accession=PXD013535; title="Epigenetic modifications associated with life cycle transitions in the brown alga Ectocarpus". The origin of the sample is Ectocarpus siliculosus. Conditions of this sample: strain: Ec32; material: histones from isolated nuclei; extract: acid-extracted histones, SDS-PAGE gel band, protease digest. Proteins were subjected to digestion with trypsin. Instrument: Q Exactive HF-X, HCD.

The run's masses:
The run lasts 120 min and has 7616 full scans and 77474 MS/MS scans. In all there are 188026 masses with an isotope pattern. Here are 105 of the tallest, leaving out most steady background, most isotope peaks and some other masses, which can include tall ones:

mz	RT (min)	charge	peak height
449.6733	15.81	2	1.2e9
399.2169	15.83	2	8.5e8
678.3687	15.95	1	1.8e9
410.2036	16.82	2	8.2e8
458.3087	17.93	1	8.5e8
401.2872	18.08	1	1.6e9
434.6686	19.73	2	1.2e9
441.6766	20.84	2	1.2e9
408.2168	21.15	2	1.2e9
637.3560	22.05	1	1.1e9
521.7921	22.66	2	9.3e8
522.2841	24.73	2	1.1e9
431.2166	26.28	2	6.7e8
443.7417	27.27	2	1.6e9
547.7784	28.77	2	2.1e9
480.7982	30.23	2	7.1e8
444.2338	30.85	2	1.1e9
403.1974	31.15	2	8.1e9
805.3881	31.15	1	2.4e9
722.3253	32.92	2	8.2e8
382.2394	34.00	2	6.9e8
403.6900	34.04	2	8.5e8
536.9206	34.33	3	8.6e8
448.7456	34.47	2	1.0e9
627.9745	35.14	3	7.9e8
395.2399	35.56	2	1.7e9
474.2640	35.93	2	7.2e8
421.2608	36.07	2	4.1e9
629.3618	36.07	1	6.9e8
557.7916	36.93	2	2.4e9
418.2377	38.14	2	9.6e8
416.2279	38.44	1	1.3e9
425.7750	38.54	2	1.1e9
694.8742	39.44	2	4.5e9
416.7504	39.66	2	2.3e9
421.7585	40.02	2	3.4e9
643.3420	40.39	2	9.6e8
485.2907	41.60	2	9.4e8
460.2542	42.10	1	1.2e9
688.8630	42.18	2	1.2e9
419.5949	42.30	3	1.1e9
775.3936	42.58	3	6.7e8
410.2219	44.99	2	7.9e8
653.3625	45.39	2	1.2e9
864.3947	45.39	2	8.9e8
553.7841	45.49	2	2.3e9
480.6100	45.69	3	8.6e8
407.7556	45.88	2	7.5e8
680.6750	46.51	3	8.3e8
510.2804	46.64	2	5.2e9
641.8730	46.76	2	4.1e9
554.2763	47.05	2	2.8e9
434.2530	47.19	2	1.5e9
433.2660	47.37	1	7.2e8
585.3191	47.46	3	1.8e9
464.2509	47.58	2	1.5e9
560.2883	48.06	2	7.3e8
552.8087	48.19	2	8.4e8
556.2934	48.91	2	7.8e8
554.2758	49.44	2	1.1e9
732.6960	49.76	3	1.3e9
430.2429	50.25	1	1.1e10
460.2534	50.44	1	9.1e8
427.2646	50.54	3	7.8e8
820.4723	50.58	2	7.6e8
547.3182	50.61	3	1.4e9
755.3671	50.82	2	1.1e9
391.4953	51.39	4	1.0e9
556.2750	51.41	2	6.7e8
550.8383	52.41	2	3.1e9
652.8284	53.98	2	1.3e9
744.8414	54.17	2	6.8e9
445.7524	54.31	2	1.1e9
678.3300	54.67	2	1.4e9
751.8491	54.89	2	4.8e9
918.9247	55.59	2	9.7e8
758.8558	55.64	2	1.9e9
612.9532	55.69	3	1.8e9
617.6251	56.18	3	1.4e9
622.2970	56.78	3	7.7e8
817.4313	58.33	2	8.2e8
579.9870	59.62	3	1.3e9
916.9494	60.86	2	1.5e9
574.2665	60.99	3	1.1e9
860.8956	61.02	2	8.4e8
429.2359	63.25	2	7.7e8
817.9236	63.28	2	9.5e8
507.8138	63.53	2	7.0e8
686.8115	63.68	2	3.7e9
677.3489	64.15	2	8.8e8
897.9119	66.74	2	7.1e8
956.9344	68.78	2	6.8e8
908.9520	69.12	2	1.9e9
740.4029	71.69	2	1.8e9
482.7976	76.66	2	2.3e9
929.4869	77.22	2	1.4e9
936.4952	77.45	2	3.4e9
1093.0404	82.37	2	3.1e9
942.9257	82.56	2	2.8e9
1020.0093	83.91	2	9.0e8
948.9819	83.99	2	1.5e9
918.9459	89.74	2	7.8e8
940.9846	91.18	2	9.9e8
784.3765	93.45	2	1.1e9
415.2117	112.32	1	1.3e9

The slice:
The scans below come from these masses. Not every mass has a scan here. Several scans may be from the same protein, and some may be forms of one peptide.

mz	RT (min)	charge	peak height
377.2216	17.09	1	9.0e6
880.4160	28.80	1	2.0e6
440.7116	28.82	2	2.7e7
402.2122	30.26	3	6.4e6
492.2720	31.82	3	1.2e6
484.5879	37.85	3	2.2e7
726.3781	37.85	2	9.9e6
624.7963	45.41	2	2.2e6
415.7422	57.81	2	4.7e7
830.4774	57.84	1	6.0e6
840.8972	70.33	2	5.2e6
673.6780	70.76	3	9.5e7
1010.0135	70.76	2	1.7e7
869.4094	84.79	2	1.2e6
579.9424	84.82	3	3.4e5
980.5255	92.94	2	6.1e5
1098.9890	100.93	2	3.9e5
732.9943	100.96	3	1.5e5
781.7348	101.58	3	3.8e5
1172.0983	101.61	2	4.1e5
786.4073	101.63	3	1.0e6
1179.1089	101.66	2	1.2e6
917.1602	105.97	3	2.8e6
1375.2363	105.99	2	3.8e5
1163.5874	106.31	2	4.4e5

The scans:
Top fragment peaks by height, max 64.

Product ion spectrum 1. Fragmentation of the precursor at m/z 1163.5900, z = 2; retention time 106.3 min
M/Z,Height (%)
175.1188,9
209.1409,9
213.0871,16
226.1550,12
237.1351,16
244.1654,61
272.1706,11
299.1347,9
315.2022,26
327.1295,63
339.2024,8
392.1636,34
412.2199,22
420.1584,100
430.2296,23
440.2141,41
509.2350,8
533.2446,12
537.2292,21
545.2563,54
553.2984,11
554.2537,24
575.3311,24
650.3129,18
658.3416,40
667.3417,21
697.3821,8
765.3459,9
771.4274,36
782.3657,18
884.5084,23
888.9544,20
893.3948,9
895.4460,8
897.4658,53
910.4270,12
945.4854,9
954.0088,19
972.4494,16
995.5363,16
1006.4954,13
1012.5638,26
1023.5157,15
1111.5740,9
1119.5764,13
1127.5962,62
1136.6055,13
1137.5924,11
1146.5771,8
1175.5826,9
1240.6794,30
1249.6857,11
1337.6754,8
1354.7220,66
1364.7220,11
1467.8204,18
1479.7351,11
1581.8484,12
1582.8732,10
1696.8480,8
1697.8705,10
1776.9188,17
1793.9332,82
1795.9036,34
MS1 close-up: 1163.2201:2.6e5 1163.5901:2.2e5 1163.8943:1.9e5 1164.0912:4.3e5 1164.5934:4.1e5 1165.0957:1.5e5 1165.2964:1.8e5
Ions assigned:
b3	420.1584
y16	1793.9332
y12	1354.7220
internal PDN	327.1295
y10	1127.5962
y2	244.1654
y5	545.2563
y16^2+	897.4658
internal LPDN	440.2141
y6	658.3416
y7	771.4274
a3	392.1636
y11	1240.6794
y3	315.2022
y9	1012.5638
internal PDNLN	554.2537
y4	430.2296
y8	884.5084
y4-18	412.2199
internal PDNLNL	667.3417
y16-17^2+	888.9544
y17^2+	954.0088
b8	972.4494
y9-17	995.5363
internal PD	213.0871
b4	533.2446
y14	1581.8484
y2-18	226.1550
Peptide: C[+39.9949]YILPDNLNLDQLLIDDAPK
Estimated confidence: 0.70

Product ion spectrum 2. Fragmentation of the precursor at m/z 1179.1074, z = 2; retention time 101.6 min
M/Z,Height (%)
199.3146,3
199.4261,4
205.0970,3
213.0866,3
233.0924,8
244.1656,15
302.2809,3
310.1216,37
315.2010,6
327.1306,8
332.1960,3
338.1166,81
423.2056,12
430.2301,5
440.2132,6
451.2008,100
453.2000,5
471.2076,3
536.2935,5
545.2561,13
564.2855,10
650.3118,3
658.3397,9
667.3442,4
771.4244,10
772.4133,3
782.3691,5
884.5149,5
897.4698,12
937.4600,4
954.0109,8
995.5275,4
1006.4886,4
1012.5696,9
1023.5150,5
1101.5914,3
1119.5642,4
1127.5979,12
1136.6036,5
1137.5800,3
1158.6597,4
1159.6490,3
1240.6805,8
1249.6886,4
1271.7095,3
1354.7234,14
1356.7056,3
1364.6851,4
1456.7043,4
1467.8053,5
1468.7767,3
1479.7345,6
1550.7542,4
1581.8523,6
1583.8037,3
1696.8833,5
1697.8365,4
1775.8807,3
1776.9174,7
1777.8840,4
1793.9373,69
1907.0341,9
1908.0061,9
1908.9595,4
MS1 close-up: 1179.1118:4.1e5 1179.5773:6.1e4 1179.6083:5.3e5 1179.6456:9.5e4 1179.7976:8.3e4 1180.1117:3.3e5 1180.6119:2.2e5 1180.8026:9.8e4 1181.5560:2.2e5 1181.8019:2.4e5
Ions assigned:
b3	451.2008
b2	338.1166
y16	1793.9373
a2	310.1216
y2	244.1656
y12	1354.7234
y5	545.2561
y10	1127.5979
a3	423.2056
y16^2+	897.4698
y7	771.4244
b4	564.2855
y6	658.3397
y9	1012.5696
y17	1907.0341
internal PDN	327.1306
y17^2+	954.0109
y11	1240.6805
y16-17	1776.9174
internal LPDN	440.2132
y14	1581.8523
y3	315.2010
y13	1467.8053
y4	430.2301
y8	884.5149
y15	1696.8833
a4	536.2935
internal PDNLNL	667.3442
internal PD	213.0866
Peptide: C[+71.0371]YILPDNLNLDQLLIDDAPK
Estimated confidence: 0.75

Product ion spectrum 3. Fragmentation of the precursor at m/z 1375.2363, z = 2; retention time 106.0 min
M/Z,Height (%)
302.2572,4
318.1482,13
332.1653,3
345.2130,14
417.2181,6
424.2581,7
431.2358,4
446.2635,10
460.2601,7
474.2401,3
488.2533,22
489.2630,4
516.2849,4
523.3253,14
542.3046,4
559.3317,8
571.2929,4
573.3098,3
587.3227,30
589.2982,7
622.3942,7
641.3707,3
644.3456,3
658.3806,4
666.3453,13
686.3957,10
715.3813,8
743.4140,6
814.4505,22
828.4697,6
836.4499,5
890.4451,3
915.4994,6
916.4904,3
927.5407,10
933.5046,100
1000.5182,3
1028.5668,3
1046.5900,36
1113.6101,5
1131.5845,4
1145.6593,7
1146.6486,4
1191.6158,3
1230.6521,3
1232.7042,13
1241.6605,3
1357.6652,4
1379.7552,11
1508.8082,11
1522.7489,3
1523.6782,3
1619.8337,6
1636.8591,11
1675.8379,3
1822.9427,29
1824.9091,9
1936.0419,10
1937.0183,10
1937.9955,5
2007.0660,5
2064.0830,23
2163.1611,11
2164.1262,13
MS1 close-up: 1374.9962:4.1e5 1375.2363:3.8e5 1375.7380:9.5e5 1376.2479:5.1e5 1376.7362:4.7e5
Ions assigned:
y9	933.5046
y10	1046.5900
b6	587.3227
y16	1822.9427
y19	2064.0830
b5	488.2533
b9	814.4505
b6-64	523.3253
y3	345.2130
b3	318.1482
y12	1232.7042
y6	666.3453
y20	2163.1611
y14	1508.8082
y15	1636.8591
y13	1379.7552
b7	686.3957
b10	927.5407
y4	446.2635
y17	1936.0419
a6	559.3317
internal PGLGYT	589.2982
a5	460.2601
y11	1145.6593
b7-64	622.3942
b5-64	424.2581
b8	743.4140
y15-17	1619.8337
y9-18	915.4994
internal M[+15.9949]LGV	417.2181
b11	1113.6101
y18	2007.0660
y8	836.4499
b4	431.2358
y10-18	1028.5668
y9-17	916.4904
b12	1241.6605
internal AM[+15.9949]L	332.1653
Peptide: VAM[+15.9949]LGVVGAIWQEFSVLPGLGYTPTK
Estimated confidence: 0.99

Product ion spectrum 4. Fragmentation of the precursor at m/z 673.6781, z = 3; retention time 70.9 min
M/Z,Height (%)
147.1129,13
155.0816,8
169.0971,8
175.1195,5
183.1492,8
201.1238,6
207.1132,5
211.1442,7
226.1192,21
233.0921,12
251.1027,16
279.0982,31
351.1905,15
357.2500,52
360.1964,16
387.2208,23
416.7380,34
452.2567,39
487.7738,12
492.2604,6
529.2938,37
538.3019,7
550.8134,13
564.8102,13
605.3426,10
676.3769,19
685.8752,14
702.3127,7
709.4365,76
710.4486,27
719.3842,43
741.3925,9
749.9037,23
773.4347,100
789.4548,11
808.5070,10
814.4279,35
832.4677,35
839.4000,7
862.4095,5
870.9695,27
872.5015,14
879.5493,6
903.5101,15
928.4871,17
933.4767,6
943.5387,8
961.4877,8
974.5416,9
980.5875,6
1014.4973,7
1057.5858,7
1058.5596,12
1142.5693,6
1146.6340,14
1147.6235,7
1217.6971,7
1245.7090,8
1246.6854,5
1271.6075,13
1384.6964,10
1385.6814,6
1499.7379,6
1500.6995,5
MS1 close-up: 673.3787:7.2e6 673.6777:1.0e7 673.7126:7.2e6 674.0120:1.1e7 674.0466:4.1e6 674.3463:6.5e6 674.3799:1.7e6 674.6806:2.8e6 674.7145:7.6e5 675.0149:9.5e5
Ions assigned:
y3	357.2500
y15^2+	814.4279
b2	279.0982
y16^2+	870.9695
y14^2+	749.9037
y6	676.3769
y17^2+	928.4871
a2	251.1027
y13^2+	685.8752
y1	147.1129
y10	1058.5596
y7	789.4548
y14-17^2+	741.3925
b8	961.4877
a8	933.4767
b7	862.4095
Peptide: YDIEQGRVPGDIGFDPLK
Estimated confidence: 0.99
Further peaks fit a co-eluting peptide: RYAVASALAATAVPALVM[+15.9949]AR (3+, m/z 673.38): y1 175.1195, y4 492.2604, y5 605.3426, b7 719.3842, y7 773.4347, b8 832.4677, y8 872.5015, b9 903.5101, y9 943.5387, b10 974.5416, b12 1146.6340

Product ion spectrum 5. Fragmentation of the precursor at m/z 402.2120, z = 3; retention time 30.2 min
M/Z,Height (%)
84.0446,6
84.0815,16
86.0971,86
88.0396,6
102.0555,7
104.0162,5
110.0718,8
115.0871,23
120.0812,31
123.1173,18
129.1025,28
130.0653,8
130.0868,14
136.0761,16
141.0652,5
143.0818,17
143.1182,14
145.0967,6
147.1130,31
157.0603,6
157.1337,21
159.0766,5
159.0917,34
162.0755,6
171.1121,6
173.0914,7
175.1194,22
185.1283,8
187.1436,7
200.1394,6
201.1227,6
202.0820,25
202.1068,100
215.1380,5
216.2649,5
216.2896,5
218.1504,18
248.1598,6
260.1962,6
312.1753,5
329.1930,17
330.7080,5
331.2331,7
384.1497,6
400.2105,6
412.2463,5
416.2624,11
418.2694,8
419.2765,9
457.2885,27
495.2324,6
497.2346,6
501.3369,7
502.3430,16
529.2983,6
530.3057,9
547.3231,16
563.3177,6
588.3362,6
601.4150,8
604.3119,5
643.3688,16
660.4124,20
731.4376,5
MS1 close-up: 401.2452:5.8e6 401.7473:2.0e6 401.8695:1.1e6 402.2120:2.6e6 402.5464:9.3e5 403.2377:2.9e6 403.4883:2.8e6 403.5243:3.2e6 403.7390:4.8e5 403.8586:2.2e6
Ions assigned: none made
Peptide: unknown

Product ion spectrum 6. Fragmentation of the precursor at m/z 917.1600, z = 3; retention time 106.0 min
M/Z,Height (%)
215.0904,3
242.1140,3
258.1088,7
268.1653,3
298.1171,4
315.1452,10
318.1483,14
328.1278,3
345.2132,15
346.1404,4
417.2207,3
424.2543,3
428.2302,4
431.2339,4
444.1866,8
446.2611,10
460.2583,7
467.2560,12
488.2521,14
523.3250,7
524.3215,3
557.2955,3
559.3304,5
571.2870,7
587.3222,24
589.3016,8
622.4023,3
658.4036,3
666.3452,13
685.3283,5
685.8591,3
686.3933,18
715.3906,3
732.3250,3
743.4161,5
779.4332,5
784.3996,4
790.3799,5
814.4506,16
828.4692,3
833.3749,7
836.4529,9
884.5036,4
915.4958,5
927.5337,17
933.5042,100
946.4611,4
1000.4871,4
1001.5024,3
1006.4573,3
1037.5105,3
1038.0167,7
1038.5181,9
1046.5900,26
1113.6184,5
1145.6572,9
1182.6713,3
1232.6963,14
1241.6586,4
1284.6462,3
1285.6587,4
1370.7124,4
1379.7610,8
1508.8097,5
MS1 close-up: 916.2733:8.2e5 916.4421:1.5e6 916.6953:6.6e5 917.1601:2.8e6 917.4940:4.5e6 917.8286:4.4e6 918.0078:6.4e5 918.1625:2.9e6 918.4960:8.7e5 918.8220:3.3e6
Same neutral mass as scan 3, at another charge and at about the same time. Recurring here: scan 3's y6, y8, y9, y10, y11, y12, y13 and y14.
Ions assigned:
y9	933.5042
y10	1046.5900
b6	587.3222
b7	686.3933
b10	927.5337
b9	814.4506
y3	345.2132
y12	1232.6963
b5	488.2521
b3	318.1483
y6	666.3452
y9^2+	467.2560
y4	446.2611
internal WQ	315.1452
y8	836.4529
y11	1145.6572
internal PGLGYT	589.3016
internal WQE	444.1866
y13	1379.7610
b6-64	523.3250
internal QE	258.1088
a5	460.2583
y9-18	915.4958
y14	1508.8097
a6	559.3304
y7	779.4332
b11	1113.6184
b8	743.4161
internal IWQ	428.2302
b13	1370.7124
b4	431.2339
b5-64	424.2543
internal LPG	268.1653
Peptide: VAM[+15.9949]LGVVGAIWQEFSVLPGLGYTPTK
Estimated confidence: 0.99

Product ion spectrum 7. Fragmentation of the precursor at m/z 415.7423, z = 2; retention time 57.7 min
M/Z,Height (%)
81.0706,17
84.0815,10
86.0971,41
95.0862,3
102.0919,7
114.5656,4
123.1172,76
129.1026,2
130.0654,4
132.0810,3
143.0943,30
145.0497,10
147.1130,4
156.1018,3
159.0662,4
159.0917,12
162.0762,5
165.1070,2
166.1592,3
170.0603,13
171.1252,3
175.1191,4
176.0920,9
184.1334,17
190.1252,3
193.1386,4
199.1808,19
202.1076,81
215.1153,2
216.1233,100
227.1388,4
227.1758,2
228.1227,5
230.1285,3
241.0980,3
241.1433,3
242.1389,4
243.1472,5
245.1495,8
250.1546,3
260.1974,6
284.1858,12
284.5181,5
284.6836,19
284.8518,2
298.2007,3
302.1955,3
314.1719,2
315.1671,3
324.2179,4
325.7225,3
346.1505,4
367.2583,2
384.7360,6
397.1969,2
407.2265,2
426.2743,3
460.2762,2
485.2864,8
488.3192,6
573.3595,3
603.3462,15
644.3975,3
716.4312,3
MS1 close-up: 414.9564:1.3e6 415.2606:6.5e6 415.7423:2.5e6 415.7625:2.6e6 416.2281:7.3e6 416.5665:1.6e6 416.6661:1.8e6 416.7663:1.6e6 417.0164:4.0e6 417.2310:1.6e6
Ions assigned:
imm L/I	86.0971
imm W	159.0917
imm K-17	84.0815
y2	260.1974
y1	147.1130
y5	573.3595
a2	230.1285
y6	644.3975
y4	460.2762
y1-18	129.1026
prec-17^2+	407.2265
Peptide: WALAELK
Estimated confidence: 0.90

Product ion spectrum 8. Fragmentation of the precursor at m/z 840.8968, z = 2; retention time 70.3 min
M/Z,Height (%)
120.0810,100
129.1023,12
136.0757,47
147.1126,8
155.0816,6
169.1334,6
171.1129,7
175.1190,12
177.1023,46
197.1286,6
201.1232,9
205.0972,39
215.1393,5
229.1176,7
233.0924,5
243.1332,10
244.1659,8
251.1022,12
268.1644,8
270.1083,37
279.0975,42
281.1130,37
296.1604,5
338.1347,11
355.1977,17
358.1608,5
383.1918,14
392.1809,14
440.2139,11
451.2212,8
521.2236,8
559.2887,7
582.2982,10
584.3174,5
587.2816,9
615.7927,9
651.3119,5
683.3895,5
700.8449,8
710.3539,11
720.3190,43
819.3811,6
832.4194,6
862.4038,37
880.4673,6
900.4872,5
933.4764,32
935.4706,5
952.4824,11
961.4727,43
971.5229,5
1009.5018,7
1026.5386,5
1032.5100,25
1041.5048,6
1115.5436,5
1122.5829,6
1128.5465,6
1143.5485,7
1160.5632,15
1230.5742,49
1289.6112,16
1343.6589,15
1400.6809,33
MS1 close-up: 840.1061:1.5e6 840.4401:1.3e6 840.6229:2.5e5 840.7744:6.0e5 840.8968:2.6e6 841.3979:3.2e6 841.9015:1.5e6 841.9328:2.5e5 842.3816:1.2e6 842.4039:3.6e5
Relative to scan 4, the neutral mass is about 338.23 Da lighter. Recurring here: that scan's b2, b7 and b8. Moved by the same mass: scan 4's y6 to 338.1347 (y3 here), y7 to 451.2212 (y4 here), y10 to 720.3190 (y7 here).
Ions assigned:
imm F	120.0810
b11	1230.5742
imm Y	136.0757
internal GF-28	177.1023
y7	720.3190
b8	961.4727
b2	279.0975
internal GF	205.0972
y2	281.1130
b7	862.4038
internal PGD	270.1083
b13	1400.6809
a8	933.4764
y10	1032.5100
y12	1289.6112
y11	1160.5632
b12	1343.6589
b3	392.1809
internal PGDI	383.1918
a2	251.1022
y3	338.1347
internal PGDIG	440.2139
internal IE	243.1332
internal DI-28	201.1232
b11^2+	615.7927
internal PGDIGF	587.2816
y4	451.2212
b13^2+	700.8449
b4	521.2236
y11-17	1143.5485
internal IG	171.1129
internal DI	229.1176
internal VP	197.1286
internal PG	155.0816
internal VP-28	169.1334
b9-17	1041.5048
y8	819.3811
internal IE-28	215.1393
internal DIE	358.1608
b10	1115.5436
Peptide: YDIEQGRVPGDIGFD
Estimated confidence: 0.99

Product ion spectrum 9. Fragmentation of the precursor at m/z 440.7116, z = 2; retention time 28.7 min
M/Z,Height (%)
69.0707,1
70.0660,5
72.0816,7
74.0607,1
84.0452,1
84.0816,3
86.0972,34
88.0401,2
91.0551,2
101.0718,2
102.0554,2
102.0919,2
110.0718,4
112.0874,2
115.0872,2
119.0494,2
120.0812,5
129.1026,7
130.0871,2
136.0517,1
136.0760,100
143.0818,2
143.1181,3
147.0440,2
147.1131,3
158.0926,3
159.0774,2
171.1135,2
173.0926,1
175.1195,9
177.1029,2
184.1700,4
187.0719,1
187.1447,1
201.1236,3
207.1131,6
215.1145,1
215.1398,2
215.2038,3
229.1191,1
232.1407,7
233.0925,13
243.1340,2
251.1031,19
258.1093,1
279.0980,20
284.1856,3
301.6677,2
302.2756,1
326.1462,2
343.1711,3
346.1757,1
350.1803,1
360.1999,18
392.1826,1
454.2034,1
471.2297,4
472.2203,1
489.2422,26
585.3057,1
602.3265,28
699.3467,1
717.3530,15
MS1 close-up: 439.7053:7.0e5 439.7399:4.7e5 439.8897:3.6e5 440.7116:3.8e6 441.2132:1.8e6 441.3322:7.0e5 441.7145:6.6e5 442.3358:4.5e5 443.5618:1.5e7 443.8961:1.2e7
Compared with scan 8, this peptide measures about 800.37 Da lighter. The peaks in common include scan 8's b2 and b3. Moved by the same mass: that scan's y10 to 232.1407 (y2 here), y11 to 360.1999 (y3 here), y12 to 489.2422 (y4 here).
Ions assigned:
imm Y	136.0760
imm L/I	86.0972
y5	602.3265
y4	489.2422
b2	279.0980
a2	251.1031
y3	360.1999
y6	717.3530
y1	175.1195
y2	232.1407
y4-18	471.2297
internal DI-28	201.1236
y1-17	158.0926
y3-17	343.1711
internal IE-28	215.1398
internal IE	243.1340
imm Q	101.0718
y5^2+	301.6677
imm E	102.0554
imm D	88.0401
imm R-17	112.0874
y2-17	215.1145
internal DI	229.1191
imm E-18	84.0452
y5-17	585.3057
y4-17	472.2203
internal EQ	258.1093
b3	392.1826
y6-18	699.3467
Peptide: YDIEQGR
Estimated confidence: 0.99

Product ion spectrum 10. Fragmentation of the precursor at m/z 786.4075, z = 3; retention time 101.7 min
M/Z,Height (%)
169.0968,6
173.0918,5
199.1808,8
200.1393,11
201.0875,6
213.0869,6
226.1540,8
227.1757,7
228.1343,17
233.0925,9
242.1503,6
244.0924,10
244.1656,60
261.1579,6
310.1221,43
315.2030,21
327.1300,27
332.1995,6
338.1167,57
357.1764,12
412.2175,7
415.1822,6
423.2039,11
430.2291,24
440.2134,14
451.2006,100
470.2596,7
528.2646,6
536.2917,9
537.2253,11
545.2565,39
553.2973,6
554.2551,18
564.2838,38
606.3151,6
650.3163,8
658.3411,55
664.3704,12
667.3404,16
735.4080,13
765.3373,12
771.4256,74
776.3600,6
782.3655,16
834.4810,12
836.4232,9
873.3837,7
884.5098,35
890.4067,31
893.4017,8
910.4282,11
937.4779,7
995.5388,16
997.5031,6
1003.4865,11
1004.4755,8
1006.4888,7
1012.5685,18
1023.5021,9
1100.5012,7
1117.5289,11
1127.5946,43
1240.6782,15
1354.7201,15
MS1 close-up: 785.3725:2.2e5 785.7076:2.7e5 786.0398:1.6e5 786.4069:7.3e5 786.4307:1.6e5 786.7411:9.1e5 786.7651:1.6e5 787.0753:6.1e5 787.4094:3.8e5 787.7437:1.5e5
Ions assigned:
b3	451.2006
y7	771.4256
y2	244.1656
b2	338.1167
y6	658.3411
a2	310.1221
y10	1127.5946
y5	545.2565
b4	564.2838
y8	884.5098
b7	890.4067
internal PDN	327.1300
y4	430.2291
y3	315.2030
y9	1012.5685
internal PDNLN	554.2551
internal NL	228.1343
y9-17	995.5388
internal PDNLNL	667.3404
y11	1240.6782
y12	1354.7201
internal LPDN	440.2134
internal LDQ	357.1764
internal NL-28	200.1393
b8	1003.4865
a3	423.2039
b9	1117.5289
internal DQ	244.0924
a4	536.2917
y2-18	226.1540
internal IL-28	199.1808
y4-18	412.2175
b7-17	873.3837
internal LDQL	470.2596
internal IL	227.1757
b9-17	1100.5012
internal PD	213.0869
internal IDDA	415.1822
internal AP	169.0968
b6	776.3600
internal QL	242.1503
Peptide: C[+71.0371]YILPDNLNLDQLLIDDAPK
Estimated confidence: 0.75

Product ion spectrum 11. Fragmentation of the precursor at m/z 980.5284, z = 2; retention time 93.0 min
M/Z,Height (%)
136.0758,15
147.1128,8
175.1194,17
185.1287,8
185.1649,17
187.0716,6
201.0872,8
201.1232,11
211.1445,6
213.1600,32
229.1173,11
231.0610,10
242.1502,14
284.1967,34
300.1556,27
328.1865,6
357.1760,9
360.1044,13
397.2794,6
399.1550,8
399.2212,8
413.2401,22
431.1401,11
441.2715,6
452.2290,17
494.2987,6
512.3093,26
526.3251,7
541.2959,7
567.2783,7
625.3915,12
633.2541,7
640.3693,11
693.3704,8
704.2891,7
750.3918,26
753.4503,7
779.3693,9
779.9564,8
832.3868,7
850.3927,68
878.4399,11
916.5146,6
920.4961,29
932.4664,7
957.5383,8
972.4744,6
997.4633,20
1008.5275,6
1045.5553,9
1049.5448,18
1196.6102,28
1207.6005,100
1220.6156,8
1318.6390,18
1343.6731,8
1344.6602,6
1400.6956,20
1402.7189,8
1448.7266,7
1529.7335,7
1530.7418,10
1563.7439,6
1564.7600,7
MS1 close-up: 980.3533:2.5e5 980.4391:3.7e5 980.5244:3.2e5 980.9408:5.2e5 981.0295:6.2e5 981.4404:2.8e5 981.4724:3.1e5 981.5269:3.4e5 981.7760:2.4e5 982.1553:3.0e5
Ions assigned:
y11	1207.6005
y8	850.3927
b3	284.1967
b2	213.1600
internal ALD	300.1556
b5	512.3093
internal LALD	413.2401
y9	997.4633
y12-17	1318.6390
a2	185.1649
imm Y	136.0758
internal LQ	242.1502
b6	625.3915
y2-17	201.1232
internal LD	229.1173
internal DLQ	357.1760
y1	147.1128
internal LA	185.1287
y5	567.2783
internal PGEDYA	633.2541
b7	753.4503
y8-18	832.3868
b5-18	494.2987
internal GE	187.0716
internal PL	211.1445
b4	397.2794
Peptide: VLALDLQPLFPGEDYAAK
Estimated confidence: 0.99

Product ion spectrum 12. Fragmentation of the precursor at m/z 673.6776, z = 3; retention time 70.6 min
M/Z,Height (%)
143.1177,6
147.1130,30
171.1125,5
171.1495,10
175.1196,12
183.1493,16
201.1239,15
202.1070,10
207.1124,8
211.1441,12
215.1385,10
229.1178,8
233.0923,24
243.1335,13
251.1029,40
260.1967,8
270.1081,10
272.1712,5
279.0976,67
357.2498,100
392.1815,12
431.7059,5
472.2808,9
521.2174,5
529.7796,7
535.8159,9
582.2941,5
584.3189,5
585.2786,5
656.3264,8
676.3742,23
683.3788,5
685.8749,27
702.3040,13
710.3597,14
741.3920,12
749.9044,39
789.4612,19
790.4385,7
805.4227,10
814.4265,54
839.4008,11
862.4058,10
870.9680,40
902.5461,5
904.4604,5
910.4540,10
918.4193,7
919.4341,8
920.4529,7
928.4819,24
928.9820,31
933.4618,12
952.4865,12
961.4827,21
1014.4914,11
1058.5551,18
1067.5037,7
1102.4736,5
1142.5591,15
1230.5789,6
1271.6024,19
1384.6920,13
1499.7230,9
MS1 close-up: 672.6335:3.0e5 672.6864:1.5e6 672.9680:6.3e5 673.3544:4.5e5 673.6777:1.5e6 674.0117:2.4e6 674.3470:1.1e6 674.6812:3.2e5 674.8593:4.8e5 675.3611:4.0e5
Same precursor as scan 4 and at about the same time. The peaks in common include scan 4's y1, y3, y10, y13^2+, y14^2+, y15^2+, y16^2+ and y17^2+.
Ions assigned:
y3	357.2498
b2	279.0976
y15^2+	814.4265
y16^2+	870.9680
a2	251.1029
y14^2+	749.9044
y17^2+ isotope	928.9820
y1	147.1130
y13^2+	685.8749
y17^2+	928.4819
b8	961.4827
y10	1058.5551
internal PL-28	183.1493
internal DI-28	201.1239
internal IE	243.1335
y14-17^2+	741.3920
b3	392.1815
internal PL	211.1441
y15-18^2+	805.4227
b7	862.4058
internal IE-28	215.1385
internal PGD	270.1081
y4	472.2808
y2	260.1967
internal DI	229.1178
y10^2+	529.7796
b11	1230.5789
internal IG-28	143.1177
internal IG	171.1125
b7^2+	431.7059
Peptide: YDIEQGRVPGDIGFDPLK
Estimated confidence: 0.99

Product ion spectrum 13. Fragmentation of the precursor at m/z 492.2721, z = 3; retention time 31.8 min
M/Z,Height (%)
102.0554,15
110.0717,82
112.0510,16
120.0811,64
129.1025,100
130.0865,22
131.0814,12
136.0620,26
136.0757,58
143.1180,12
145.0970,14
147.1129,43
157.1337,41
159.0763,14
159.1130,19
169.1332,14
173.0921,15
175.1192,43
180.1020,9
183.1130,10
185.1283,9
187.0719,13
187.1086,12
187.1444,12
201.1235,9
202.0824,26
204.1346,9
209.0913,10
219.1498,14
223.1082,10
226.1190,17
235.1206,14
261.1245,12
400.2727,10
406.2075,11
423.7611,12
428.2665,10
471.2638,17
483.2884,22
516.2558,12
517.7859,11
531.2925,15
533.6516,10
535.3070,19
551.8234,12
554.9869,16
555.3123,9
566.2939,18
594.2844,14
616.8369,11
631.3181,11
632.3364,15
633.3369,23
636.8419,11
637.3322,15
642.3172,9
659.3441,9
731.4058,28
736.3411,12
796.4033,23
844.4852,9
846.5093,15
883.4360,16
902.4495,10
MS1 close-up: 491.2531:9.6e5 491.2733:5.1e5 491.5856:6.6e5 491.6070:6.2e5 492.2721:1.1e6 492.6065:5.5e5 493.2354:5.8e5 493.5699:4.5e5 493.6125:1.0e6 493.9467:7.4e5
Ions assigned:
y1-18	129.1025
imm Y	136.0757
y1	147.1129
y6	731.4058
y1-17	130.0865
y9^2+	535.3070
b2-17	226.1190
imm E	102.0554
b5	631.3181
y10^2+	616.8369
b3	406.2075
y7	844.4852
Peptide: NKYPQLGEELRK
Estimated confidence: 0.90

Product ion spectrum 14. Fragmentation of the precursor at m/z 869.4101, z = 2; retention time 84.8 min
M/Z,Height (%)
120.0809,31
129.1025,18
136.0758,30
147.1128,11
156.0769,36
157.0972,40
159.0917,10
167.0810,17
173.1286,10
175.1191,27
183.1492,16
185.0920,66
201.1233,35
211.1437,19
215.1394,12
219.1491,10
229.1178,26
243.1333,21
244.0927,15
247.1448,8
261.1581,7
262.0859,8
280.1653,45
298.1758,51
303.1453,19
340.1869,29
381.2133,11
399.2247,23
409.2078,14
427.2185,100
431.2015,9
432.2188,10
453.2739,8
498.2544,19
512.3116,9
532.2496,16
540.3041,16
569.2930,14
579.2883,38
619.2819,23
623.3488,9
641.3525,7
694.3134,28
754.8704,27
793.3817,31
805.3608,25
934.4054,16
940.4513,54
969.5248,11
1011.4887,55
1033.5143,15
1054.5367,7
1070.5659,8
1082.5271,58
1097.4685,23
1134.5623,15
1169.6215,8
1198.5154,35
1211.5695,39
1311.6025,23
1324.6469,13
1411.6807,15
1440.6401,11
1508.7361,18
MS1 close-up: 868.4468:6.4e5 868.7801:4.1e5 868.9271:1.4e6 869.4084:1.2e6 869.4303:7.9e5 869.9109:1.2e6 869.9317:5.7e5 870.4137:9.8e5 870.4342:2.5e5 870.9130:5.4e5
Ions assigned:
b4	427.2185
b2	185.0920
b3	298.1758
b3-18	280.1653
a2	157.0972
y1	156.0769
y9	1198.5154
imm F	120.0809
imm Y	136.0758
internal PLE	340.1869
y6	805.3608
y5	619.2819
y10	1311.6025
y8	1097.4685
a4	399.2247
internal LE	243.1333
y2	303.1453
internal PL	211.1437
b2-18	167.0810
internal PL-28	183.1492
y4	532.2496
b5	540.3041
y7	934.4054
b4-18	409.2078
internal LT	215.1394
y11	1440.6401
imm W	159.0917
y3	431.2015
a5	512.3116
internal PLEL	453.2739
b6	641.3525
Peptide: SPLELTYEWSTQFH
Estimated confidence: 0.99
Further peaks fit a co-eluting peptide: VEPSLEAAFVDFGAER (2+, m/z 868.93): y1 175.1191, b2 229.1178, y4 432.2188, y5 579.2883, y6 694.3134, y7 793.3817, y8 940.4513, y9 1011.4887, y10 1082.5271, y11 1211.5695, y12 1324.6469, y13 1411.6807, y14 1508.7361

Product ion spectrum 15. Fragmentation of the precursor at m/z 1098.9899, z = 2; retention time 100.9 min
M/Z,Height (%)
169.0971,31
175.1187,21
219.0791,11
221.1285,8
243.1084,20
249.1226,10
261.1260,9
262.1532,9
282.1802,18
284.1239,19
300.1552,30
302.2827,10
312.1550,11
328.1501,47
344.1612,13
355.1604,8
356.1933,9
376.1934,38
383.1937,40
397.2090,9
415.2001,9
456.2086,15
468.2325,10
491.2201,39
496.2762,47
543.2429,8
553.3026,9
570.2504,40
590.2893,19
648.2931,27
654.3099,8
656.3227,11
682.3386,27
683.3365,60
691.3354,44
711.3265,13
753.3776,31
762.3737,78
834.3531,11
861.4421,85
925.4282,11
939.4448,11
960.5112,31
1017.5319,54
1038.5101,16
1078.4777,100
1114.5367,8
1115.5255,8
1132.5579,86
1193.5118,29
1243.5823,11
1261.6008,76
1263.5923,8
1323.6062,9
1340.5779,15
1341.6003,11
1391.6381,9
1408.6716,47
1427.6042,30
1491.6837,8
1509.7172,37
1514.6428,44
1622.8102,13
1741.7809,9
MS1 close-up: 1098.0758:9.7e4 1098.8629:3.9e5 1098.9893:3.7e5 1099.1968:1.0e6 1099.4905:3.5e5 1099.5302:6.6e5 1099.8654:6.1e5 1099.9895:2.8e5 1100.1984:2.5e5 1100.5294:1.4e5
Ions assigned:
y9	1078.4777
b6	683.3365
b3	328.1501
y13	1514.6428
b5	570.2504
a3	300.1552
y12	1427.6042
y10	1193.5118
y5	648.2931
y1	175.1187
b4	456.2086
y11	1340.5779
y7	834.3531
y15	1741.7809
internal IQN	356.1933
Peptide: [+42.0106]-GDIQNLSSFDPFADSQEER
Estimated confidence: 0.99

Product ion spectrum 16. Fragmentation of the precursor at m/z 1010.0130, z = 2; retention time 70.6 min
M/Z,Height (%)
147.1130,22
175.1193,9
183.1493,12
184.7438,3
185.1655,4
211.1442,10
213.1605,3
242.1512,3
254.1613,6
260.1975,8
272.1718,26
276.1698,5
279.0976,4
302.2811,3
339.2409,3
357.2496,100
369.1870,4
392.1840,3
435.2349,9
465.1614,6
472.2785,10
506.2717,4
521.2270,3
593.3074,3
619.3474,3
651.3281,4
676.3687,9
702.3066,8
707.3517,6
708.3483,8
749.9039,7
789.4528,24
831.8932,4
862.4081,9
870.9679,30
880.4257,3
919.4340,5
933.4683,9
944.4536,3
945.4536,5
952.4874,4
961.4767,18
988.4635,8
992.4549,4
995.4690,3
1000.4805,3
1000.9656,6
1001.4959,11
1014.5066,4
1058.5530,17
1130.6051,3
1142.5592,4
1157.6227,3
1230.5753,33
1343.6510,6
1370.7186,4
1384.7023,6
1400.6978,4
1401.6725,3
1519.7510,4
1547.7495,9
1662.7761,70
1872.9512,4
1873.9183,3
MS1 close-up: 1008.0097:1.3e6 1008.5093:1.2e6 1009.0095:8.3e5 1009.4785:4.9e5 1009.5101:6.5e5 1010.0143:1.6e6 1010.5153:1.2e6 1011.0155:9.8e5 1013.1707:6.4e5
The same neutral mass as scan 12, at another charge and at about the same time. The peaks in common include that scan's b11, y1, y2, y3, y4, y10, y14^2+ and y16^2+.
Ions assigned:
y3	357.2496
b15	1662.7761
b11	1230.5753
y16^2+	870.9679
y7	789.4528
y1	147.1130
b8	961.4767
y10	1058.5530
internal PL-28	183.1493
prec-17^2+	1001.4959
y4	472.2785
internal PL	211.1442
b14	1547.7495
b7	862.4081
y6	676.3687
y2	260.1975
y14^2+	749.9039
b12	1343.6510
b13	1400.6978
b15^2+	831.8932
b2	279.0976
a14	1519.7510
b16^2+	880.4257
b4	521.2270
y3-18	339.2409
y11	1157.6227
b3	392.1840
b8-17	944.4536
y5	619.3474
Peptide: YDIEQGRVPGDIGFDPLK
Estimated confidence: 0.99

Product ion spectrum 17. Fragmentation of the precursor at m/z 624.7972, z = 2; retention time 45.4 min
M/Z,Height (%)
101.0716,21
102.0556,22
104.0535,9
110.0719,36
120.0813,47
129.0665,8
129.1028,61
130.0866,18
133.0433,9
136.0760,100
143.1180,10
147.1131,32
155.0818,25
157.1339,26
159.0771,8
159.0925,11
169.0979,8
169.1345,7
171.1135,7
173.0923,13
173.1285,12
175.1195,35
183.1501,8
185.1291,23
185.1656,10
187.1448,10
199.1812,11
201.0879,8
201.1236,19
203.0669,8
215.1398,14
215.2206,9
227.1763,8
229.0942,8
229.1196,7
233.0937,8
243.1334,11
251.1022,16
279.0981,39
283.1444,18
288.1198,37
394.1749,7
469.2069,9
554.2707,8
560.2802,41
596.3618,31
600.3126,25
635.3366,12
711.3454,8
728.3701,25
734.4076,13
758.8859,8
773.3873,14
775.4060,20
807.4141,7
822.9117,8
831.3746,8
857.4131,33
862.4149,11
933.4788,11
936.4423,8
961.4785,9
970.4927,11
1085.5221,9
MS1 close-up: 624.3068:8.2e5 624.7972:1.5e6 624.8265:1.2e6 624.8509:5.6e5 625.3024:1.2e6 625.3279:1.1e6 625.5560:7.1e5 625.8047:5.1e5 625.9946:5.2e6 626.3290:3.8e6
Compared with scan 9, this peptide measures about 368.17 Da heavier. Recurring here: scan 9's b2. Moved by the same mass: that scan's y2 to 600.3126 (y6 here), y3 to 728.3701 (y7 here), y4 to 857.4131 (y8 here), y5 to 970.4927 (y9 here), y6 to 1085.5221 (y10 here).
Ions assigned:
imm Y	136.0760
b2	279.0981
y3	288.1198
y8	857.4131
y7	728.3701
y6	600.3126
imm E	102.0556
imm Q	101.0716
a2	251.1022
a8	933.4788
y9	970.4927
b7	862.4149
y10	1085.5221
b8	961.4785
y7-17	711.3454
Peptide: YDIEQGRVPGD
Estimated confidence: 0.99

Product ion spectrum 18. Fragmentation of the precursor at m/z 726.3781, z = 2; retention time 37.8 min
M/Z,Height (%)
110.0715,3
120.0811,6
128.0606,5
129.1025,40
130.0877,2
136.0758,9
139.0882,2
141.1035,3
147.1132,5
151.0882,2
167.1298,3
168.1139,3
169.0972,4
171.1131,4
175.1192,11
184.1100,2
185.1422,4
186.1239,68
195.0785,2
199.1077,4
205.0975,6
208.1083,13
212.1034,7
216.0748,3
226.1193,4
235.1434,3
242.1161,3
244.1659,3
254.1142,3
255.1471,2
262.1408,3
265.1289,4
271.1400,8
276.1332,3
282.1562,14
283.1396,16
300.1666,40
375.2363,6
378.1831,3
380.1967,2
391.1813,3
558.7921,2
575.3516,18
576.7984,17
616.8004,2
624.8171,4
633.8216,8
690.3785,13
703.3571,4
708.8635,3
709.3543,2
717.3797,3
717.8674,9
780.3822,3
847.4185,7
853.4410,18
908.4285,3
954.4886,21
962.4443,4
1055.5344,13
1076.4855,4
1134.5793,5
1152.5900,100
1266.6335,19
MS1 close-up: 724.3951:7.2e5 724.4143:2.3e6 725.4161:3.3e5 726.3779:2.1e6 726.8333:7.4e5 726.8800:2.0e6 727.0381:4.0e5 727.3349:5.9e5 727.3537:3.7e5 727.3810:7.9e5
Ions assigned:
y10	1152.5900
b2	186.1239
b3	300.1666
y8	954.4886
y11	1266.6335
y5	575.3516
y7	853.4410
y10^2+	576.7984
b3-17	283.1396
b3-18	282.1562
y9	1055.5344
y6	690.3785
y1	175.1192
prec-17^2+	717.8674
imm Y	136.0758
y11^2+	633.8216
internal NP	212.1034
y3	375.2363
y10-18	1134.5793
internal PT-28	171.1131
b2-17	169.0972
y11-18^2+	624.8171
internal PT	199.1077
prec-18^2+	717.3797
b2-18	168.1139
internal NP-28	184.1100
b4-17	380.1967
Peptide: GKNPTTYDSLSIR
Estimated confidence: 0.99

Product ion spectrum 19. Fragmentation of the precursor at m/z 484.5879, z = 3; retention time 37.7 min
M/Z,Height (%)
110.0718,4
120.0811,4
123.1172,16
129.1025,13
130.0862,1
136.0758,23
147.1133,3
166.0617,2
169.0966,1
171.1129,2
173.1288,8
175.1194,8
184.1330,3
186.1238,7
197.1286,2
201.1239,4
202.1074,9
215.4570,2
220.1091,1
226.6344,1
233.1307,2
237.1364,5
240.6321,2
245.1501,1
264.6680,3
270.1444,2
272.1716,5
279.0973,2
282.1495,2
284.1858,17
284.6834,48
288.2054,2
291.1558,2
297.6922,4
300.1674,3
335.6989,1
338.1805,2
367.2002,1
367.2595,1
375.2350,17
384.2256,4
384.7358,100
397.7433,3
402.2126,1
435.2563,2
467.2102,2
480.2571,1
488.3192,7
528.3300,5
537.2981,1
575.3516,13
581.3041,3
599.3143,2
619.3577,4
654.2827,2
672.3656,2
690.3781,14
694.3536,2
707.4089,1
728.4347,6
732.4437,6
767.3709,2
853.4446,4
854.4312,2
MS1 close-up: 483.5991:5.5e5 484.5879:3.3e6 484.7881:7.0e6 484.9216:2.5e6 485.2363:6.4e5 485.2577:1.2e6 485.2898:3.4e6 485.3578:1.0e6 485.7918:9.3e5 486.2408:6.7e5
The same neutral mass as scan 18, in a different charge state and at about the same time. Recurring here: that scan's b2, b3, y1, y3, y5, y6 and y7.
Ions assigned:
imm Y	136.0758
y3	375.2350
y6	690.3781
y5	575.3516
y1	175.1194
b2	186.1238
y4	488.3192
a3	272.1716
y7	853.4446
b3	300.1674
b6-18	581.3041
b6	599.3143
y2	288.2054
b6-18^2+	291.1558
y6-18	672.3656
b5-18^2+	240.6321
b5-18	480.2571
b2-17	169.0966
Peptide: GKNPTTYDSLSIR
Estimated confidence: 0.99

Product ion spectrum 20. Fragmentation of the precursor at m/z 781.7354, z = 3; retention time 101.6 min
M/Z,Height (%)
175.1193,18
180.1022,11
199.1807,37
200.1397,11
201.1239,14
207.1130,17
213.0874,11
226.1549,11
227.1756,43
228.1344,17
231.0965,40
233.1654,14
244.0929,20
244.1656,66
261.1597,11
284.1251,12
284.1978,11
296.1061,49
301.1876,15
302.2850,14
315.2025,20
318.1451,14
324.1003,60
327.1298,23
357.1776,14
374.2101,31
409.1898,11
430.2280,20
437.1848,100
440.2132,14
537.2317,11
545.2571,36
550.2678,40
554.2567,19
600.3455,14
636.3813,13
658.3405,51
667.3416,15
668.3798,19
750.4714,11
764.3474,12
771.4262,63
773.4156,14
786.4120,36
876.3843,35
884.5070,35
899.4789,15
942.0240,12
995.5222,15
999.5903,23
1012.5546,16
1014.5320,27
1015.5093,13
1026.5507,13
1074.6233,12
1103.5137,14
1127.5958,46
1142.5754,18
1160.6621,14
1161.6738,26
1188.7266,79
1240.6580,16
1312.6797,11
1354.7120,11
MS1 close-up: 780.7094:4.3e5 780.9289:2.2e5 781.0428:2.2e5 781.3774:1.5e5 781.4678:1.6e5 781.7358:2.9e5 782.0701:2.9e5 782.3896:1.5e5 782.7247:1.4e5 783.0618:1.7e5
Ions assigned:
b3	437.1848
y2	244.1656
y7	771.4262
b2	324.1003
y6	658.3405
a2	296.1061
y10	1127.5958
internal IL	227.1756
b4	550.2678
internal IL-28	199.1807
y5	545.2571
b7	876.3843
y8	884.5070
internal PDN	327.1298
y4	430.2280
y3	315.2025
internal DQ	244.0929
internal PDNLN	554.2567
internal NL	228.1344
y9	1012.5546
y11	1240.6580
internal PDNLNL	667.3416
y9-17	995.5222
internal LDQ	357.1776
internal LPDN	440.2132
b9	1103.5137
internal DAP	284.1251
y2-18	226.1549
a3	409.1898
internal NL-28	200.1397
y12	1354.7120
internal PD	213.0874
Peptide: C[+57.0215]YILPDNLNLDQLLIDDAPK
Estimated confidence: 0.99
Further peaks fit a co-eluting peptide: SFTVSPADVEGLQDLGEWLGPK (3+, m/z 782.39): y3 301.1876, y5 600.3455, y7 786.4120, y10 1142.5754, y12 1312.6797

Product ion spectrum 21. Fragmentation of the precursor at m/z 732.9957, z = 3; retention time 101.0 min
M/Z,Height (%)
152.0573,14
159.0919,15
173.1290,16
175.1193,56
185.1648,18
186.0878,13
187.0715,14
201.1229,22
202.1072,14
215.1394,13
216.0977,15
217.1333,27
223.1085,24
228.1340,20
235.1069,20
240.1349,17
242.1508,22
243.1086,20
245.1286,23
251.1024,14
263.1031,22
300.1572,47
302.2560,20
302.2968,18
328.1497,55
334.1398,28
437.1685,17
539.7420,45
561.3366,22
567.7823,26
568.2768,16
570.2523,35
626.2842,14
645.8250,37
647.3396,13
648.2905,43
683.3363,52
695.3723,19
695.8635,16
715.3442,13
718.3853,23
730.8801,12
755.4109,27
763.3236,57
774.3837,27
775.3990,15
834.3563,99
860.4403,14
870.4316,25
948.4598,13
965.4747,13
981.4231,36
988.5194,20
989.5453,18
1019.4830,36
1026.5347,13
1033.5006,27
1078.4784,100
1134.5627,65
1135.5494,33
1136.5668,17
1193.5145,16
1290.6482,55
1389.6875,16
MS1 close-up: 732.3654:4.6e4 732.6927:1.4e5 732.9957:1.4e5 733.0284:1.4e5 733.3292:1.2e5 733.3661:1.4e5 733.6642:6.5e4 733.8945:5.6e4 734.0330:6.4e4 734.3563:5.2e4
Same neutral mass as scan 15, at another charge and at about the same time. Recurring here: that scan's b3, b5, b6, y1, y5, y7, y9 and y10.
Ions assigned:
y9	1078.4784
y7	834.3563
y6	763.3236
y1	175.1193
b3	328.1497
b6	683.3363
a3	300.1572
y9^2+	539.7420
y5	648.2905
y8	981.4231
b5	570.2523
internal FAD	334.1398
internal SSFD	437.1685
y10	1193.5145
a2	187.0715
Peptide: [+42.0106]-GDIQNLSSFDPFADSQEER
Estimated confidence: 0.99
Further peaks fit a co-eluting peptide: YSQGNVSAVGVTYDGHTALTR (3+, m/z 732.69): b2 251.1024, y5 561.3366, y7 755.4109, y9 1033.5006, y12 1290.6482

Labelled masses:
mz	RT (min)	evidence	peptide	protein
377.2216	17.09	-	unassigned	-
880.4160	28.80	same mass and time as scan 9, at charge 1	YDIEQGR	LHCP33
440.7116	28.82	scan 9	YDIEQGR	LHCP33
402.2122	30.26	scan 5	unassigned	-
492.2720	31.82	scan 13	NKYPQLGEELRK	Uncharacterized protein (D8LQ14)
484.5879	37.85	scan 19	GKNPTTYDSLSIR	SmD1
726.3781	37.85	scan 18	GKNPTTYDSLSIR	SmD1
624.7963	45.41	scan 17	YDIEQGRVPGD	LHCP33
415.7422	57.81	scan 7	WALAELK	LHCP33
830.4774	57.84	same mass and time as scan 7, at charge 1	WALAELK	LHCP33
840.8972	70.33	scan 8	YDIEQGRVPGDIGFD	LHCP33
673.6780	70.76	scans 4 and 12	YDIEQGRVPGDIGFDPLK	LHCP33
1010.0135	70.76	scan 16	YDIEQGRVPGDIGFDPLK	LHCP33
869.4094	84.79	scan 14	SPLELTYEWSTQFH	LHCP33
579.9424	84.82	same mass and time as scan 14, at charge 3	SPLELTYEWSTQFH	LHCP33
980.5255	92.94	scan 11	VLALDLQPLFPGEDYAAK	Uncharacterized protein (D8LQ14)
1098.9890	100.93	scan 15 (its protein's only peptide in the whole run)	[+42.0106]-GDIQNLSSFDPFADSQEER	EIF1 (rests on one peptide)
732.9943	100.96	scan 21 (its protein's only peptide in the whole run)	[+42.0106]-GDIQNLSSFDPFADSQEER	EIF1 (rests on one peptide)
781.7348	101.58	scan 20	C[+57.0215]YILPDNLNLDQLLIDDAPK	SmD1
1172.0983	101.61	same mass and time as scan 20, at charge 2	C[+57.0215]YILPDNLNLDQLLIDDAPK	SmD1
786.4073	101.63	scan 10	C[+71.0371]YILPDNLNLDQLLIDDAPK (uncertain)	SmD1, if the peptide is right
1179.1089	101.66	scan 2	C[+71.0371]YILPDNLNLDQLLIDDAPK (uncertain)	SmD1, if the peptide is right
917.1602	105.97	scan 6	VAM[+15.9949]LGVVGAIWQEFSVLPGLGYTPTK	LHCP33
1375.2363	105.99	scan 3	VAM[+15.9949]LGVVGAIWQEFSVLPGLGYTPTK	LHCP33
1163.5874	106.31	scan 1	C[+39.9949]YILPDNLNLDQLLIDDAPK (uncertain)	SmD1, if the peptide is right

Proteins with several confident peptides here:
- Scans 3, 4, 6, 7, 8, 9, 12, 14, 16 and 17: 7 peptides of Light harvesting complex protein (LHCP33, D8LKC5). These scans cover residues 91-116, 147-164, 174-180 and 203-216 of its 216 residues.
- Scans 11 and 13: 2 peptides of Uncharacterized protein (Esi_0056_0107, D8LQ14). These scans cover residues 217-234 and 247-258 of its 367 residues.
- Scans 18, 19 and 20: 2 peptides of Small nuclear ribonucleoprotein Sm D1 (SmD1, D7FT15). These scans cover residues 49-61 and 67-86 of its 107 residues. Scans 1, 2 and 10 may belong here too.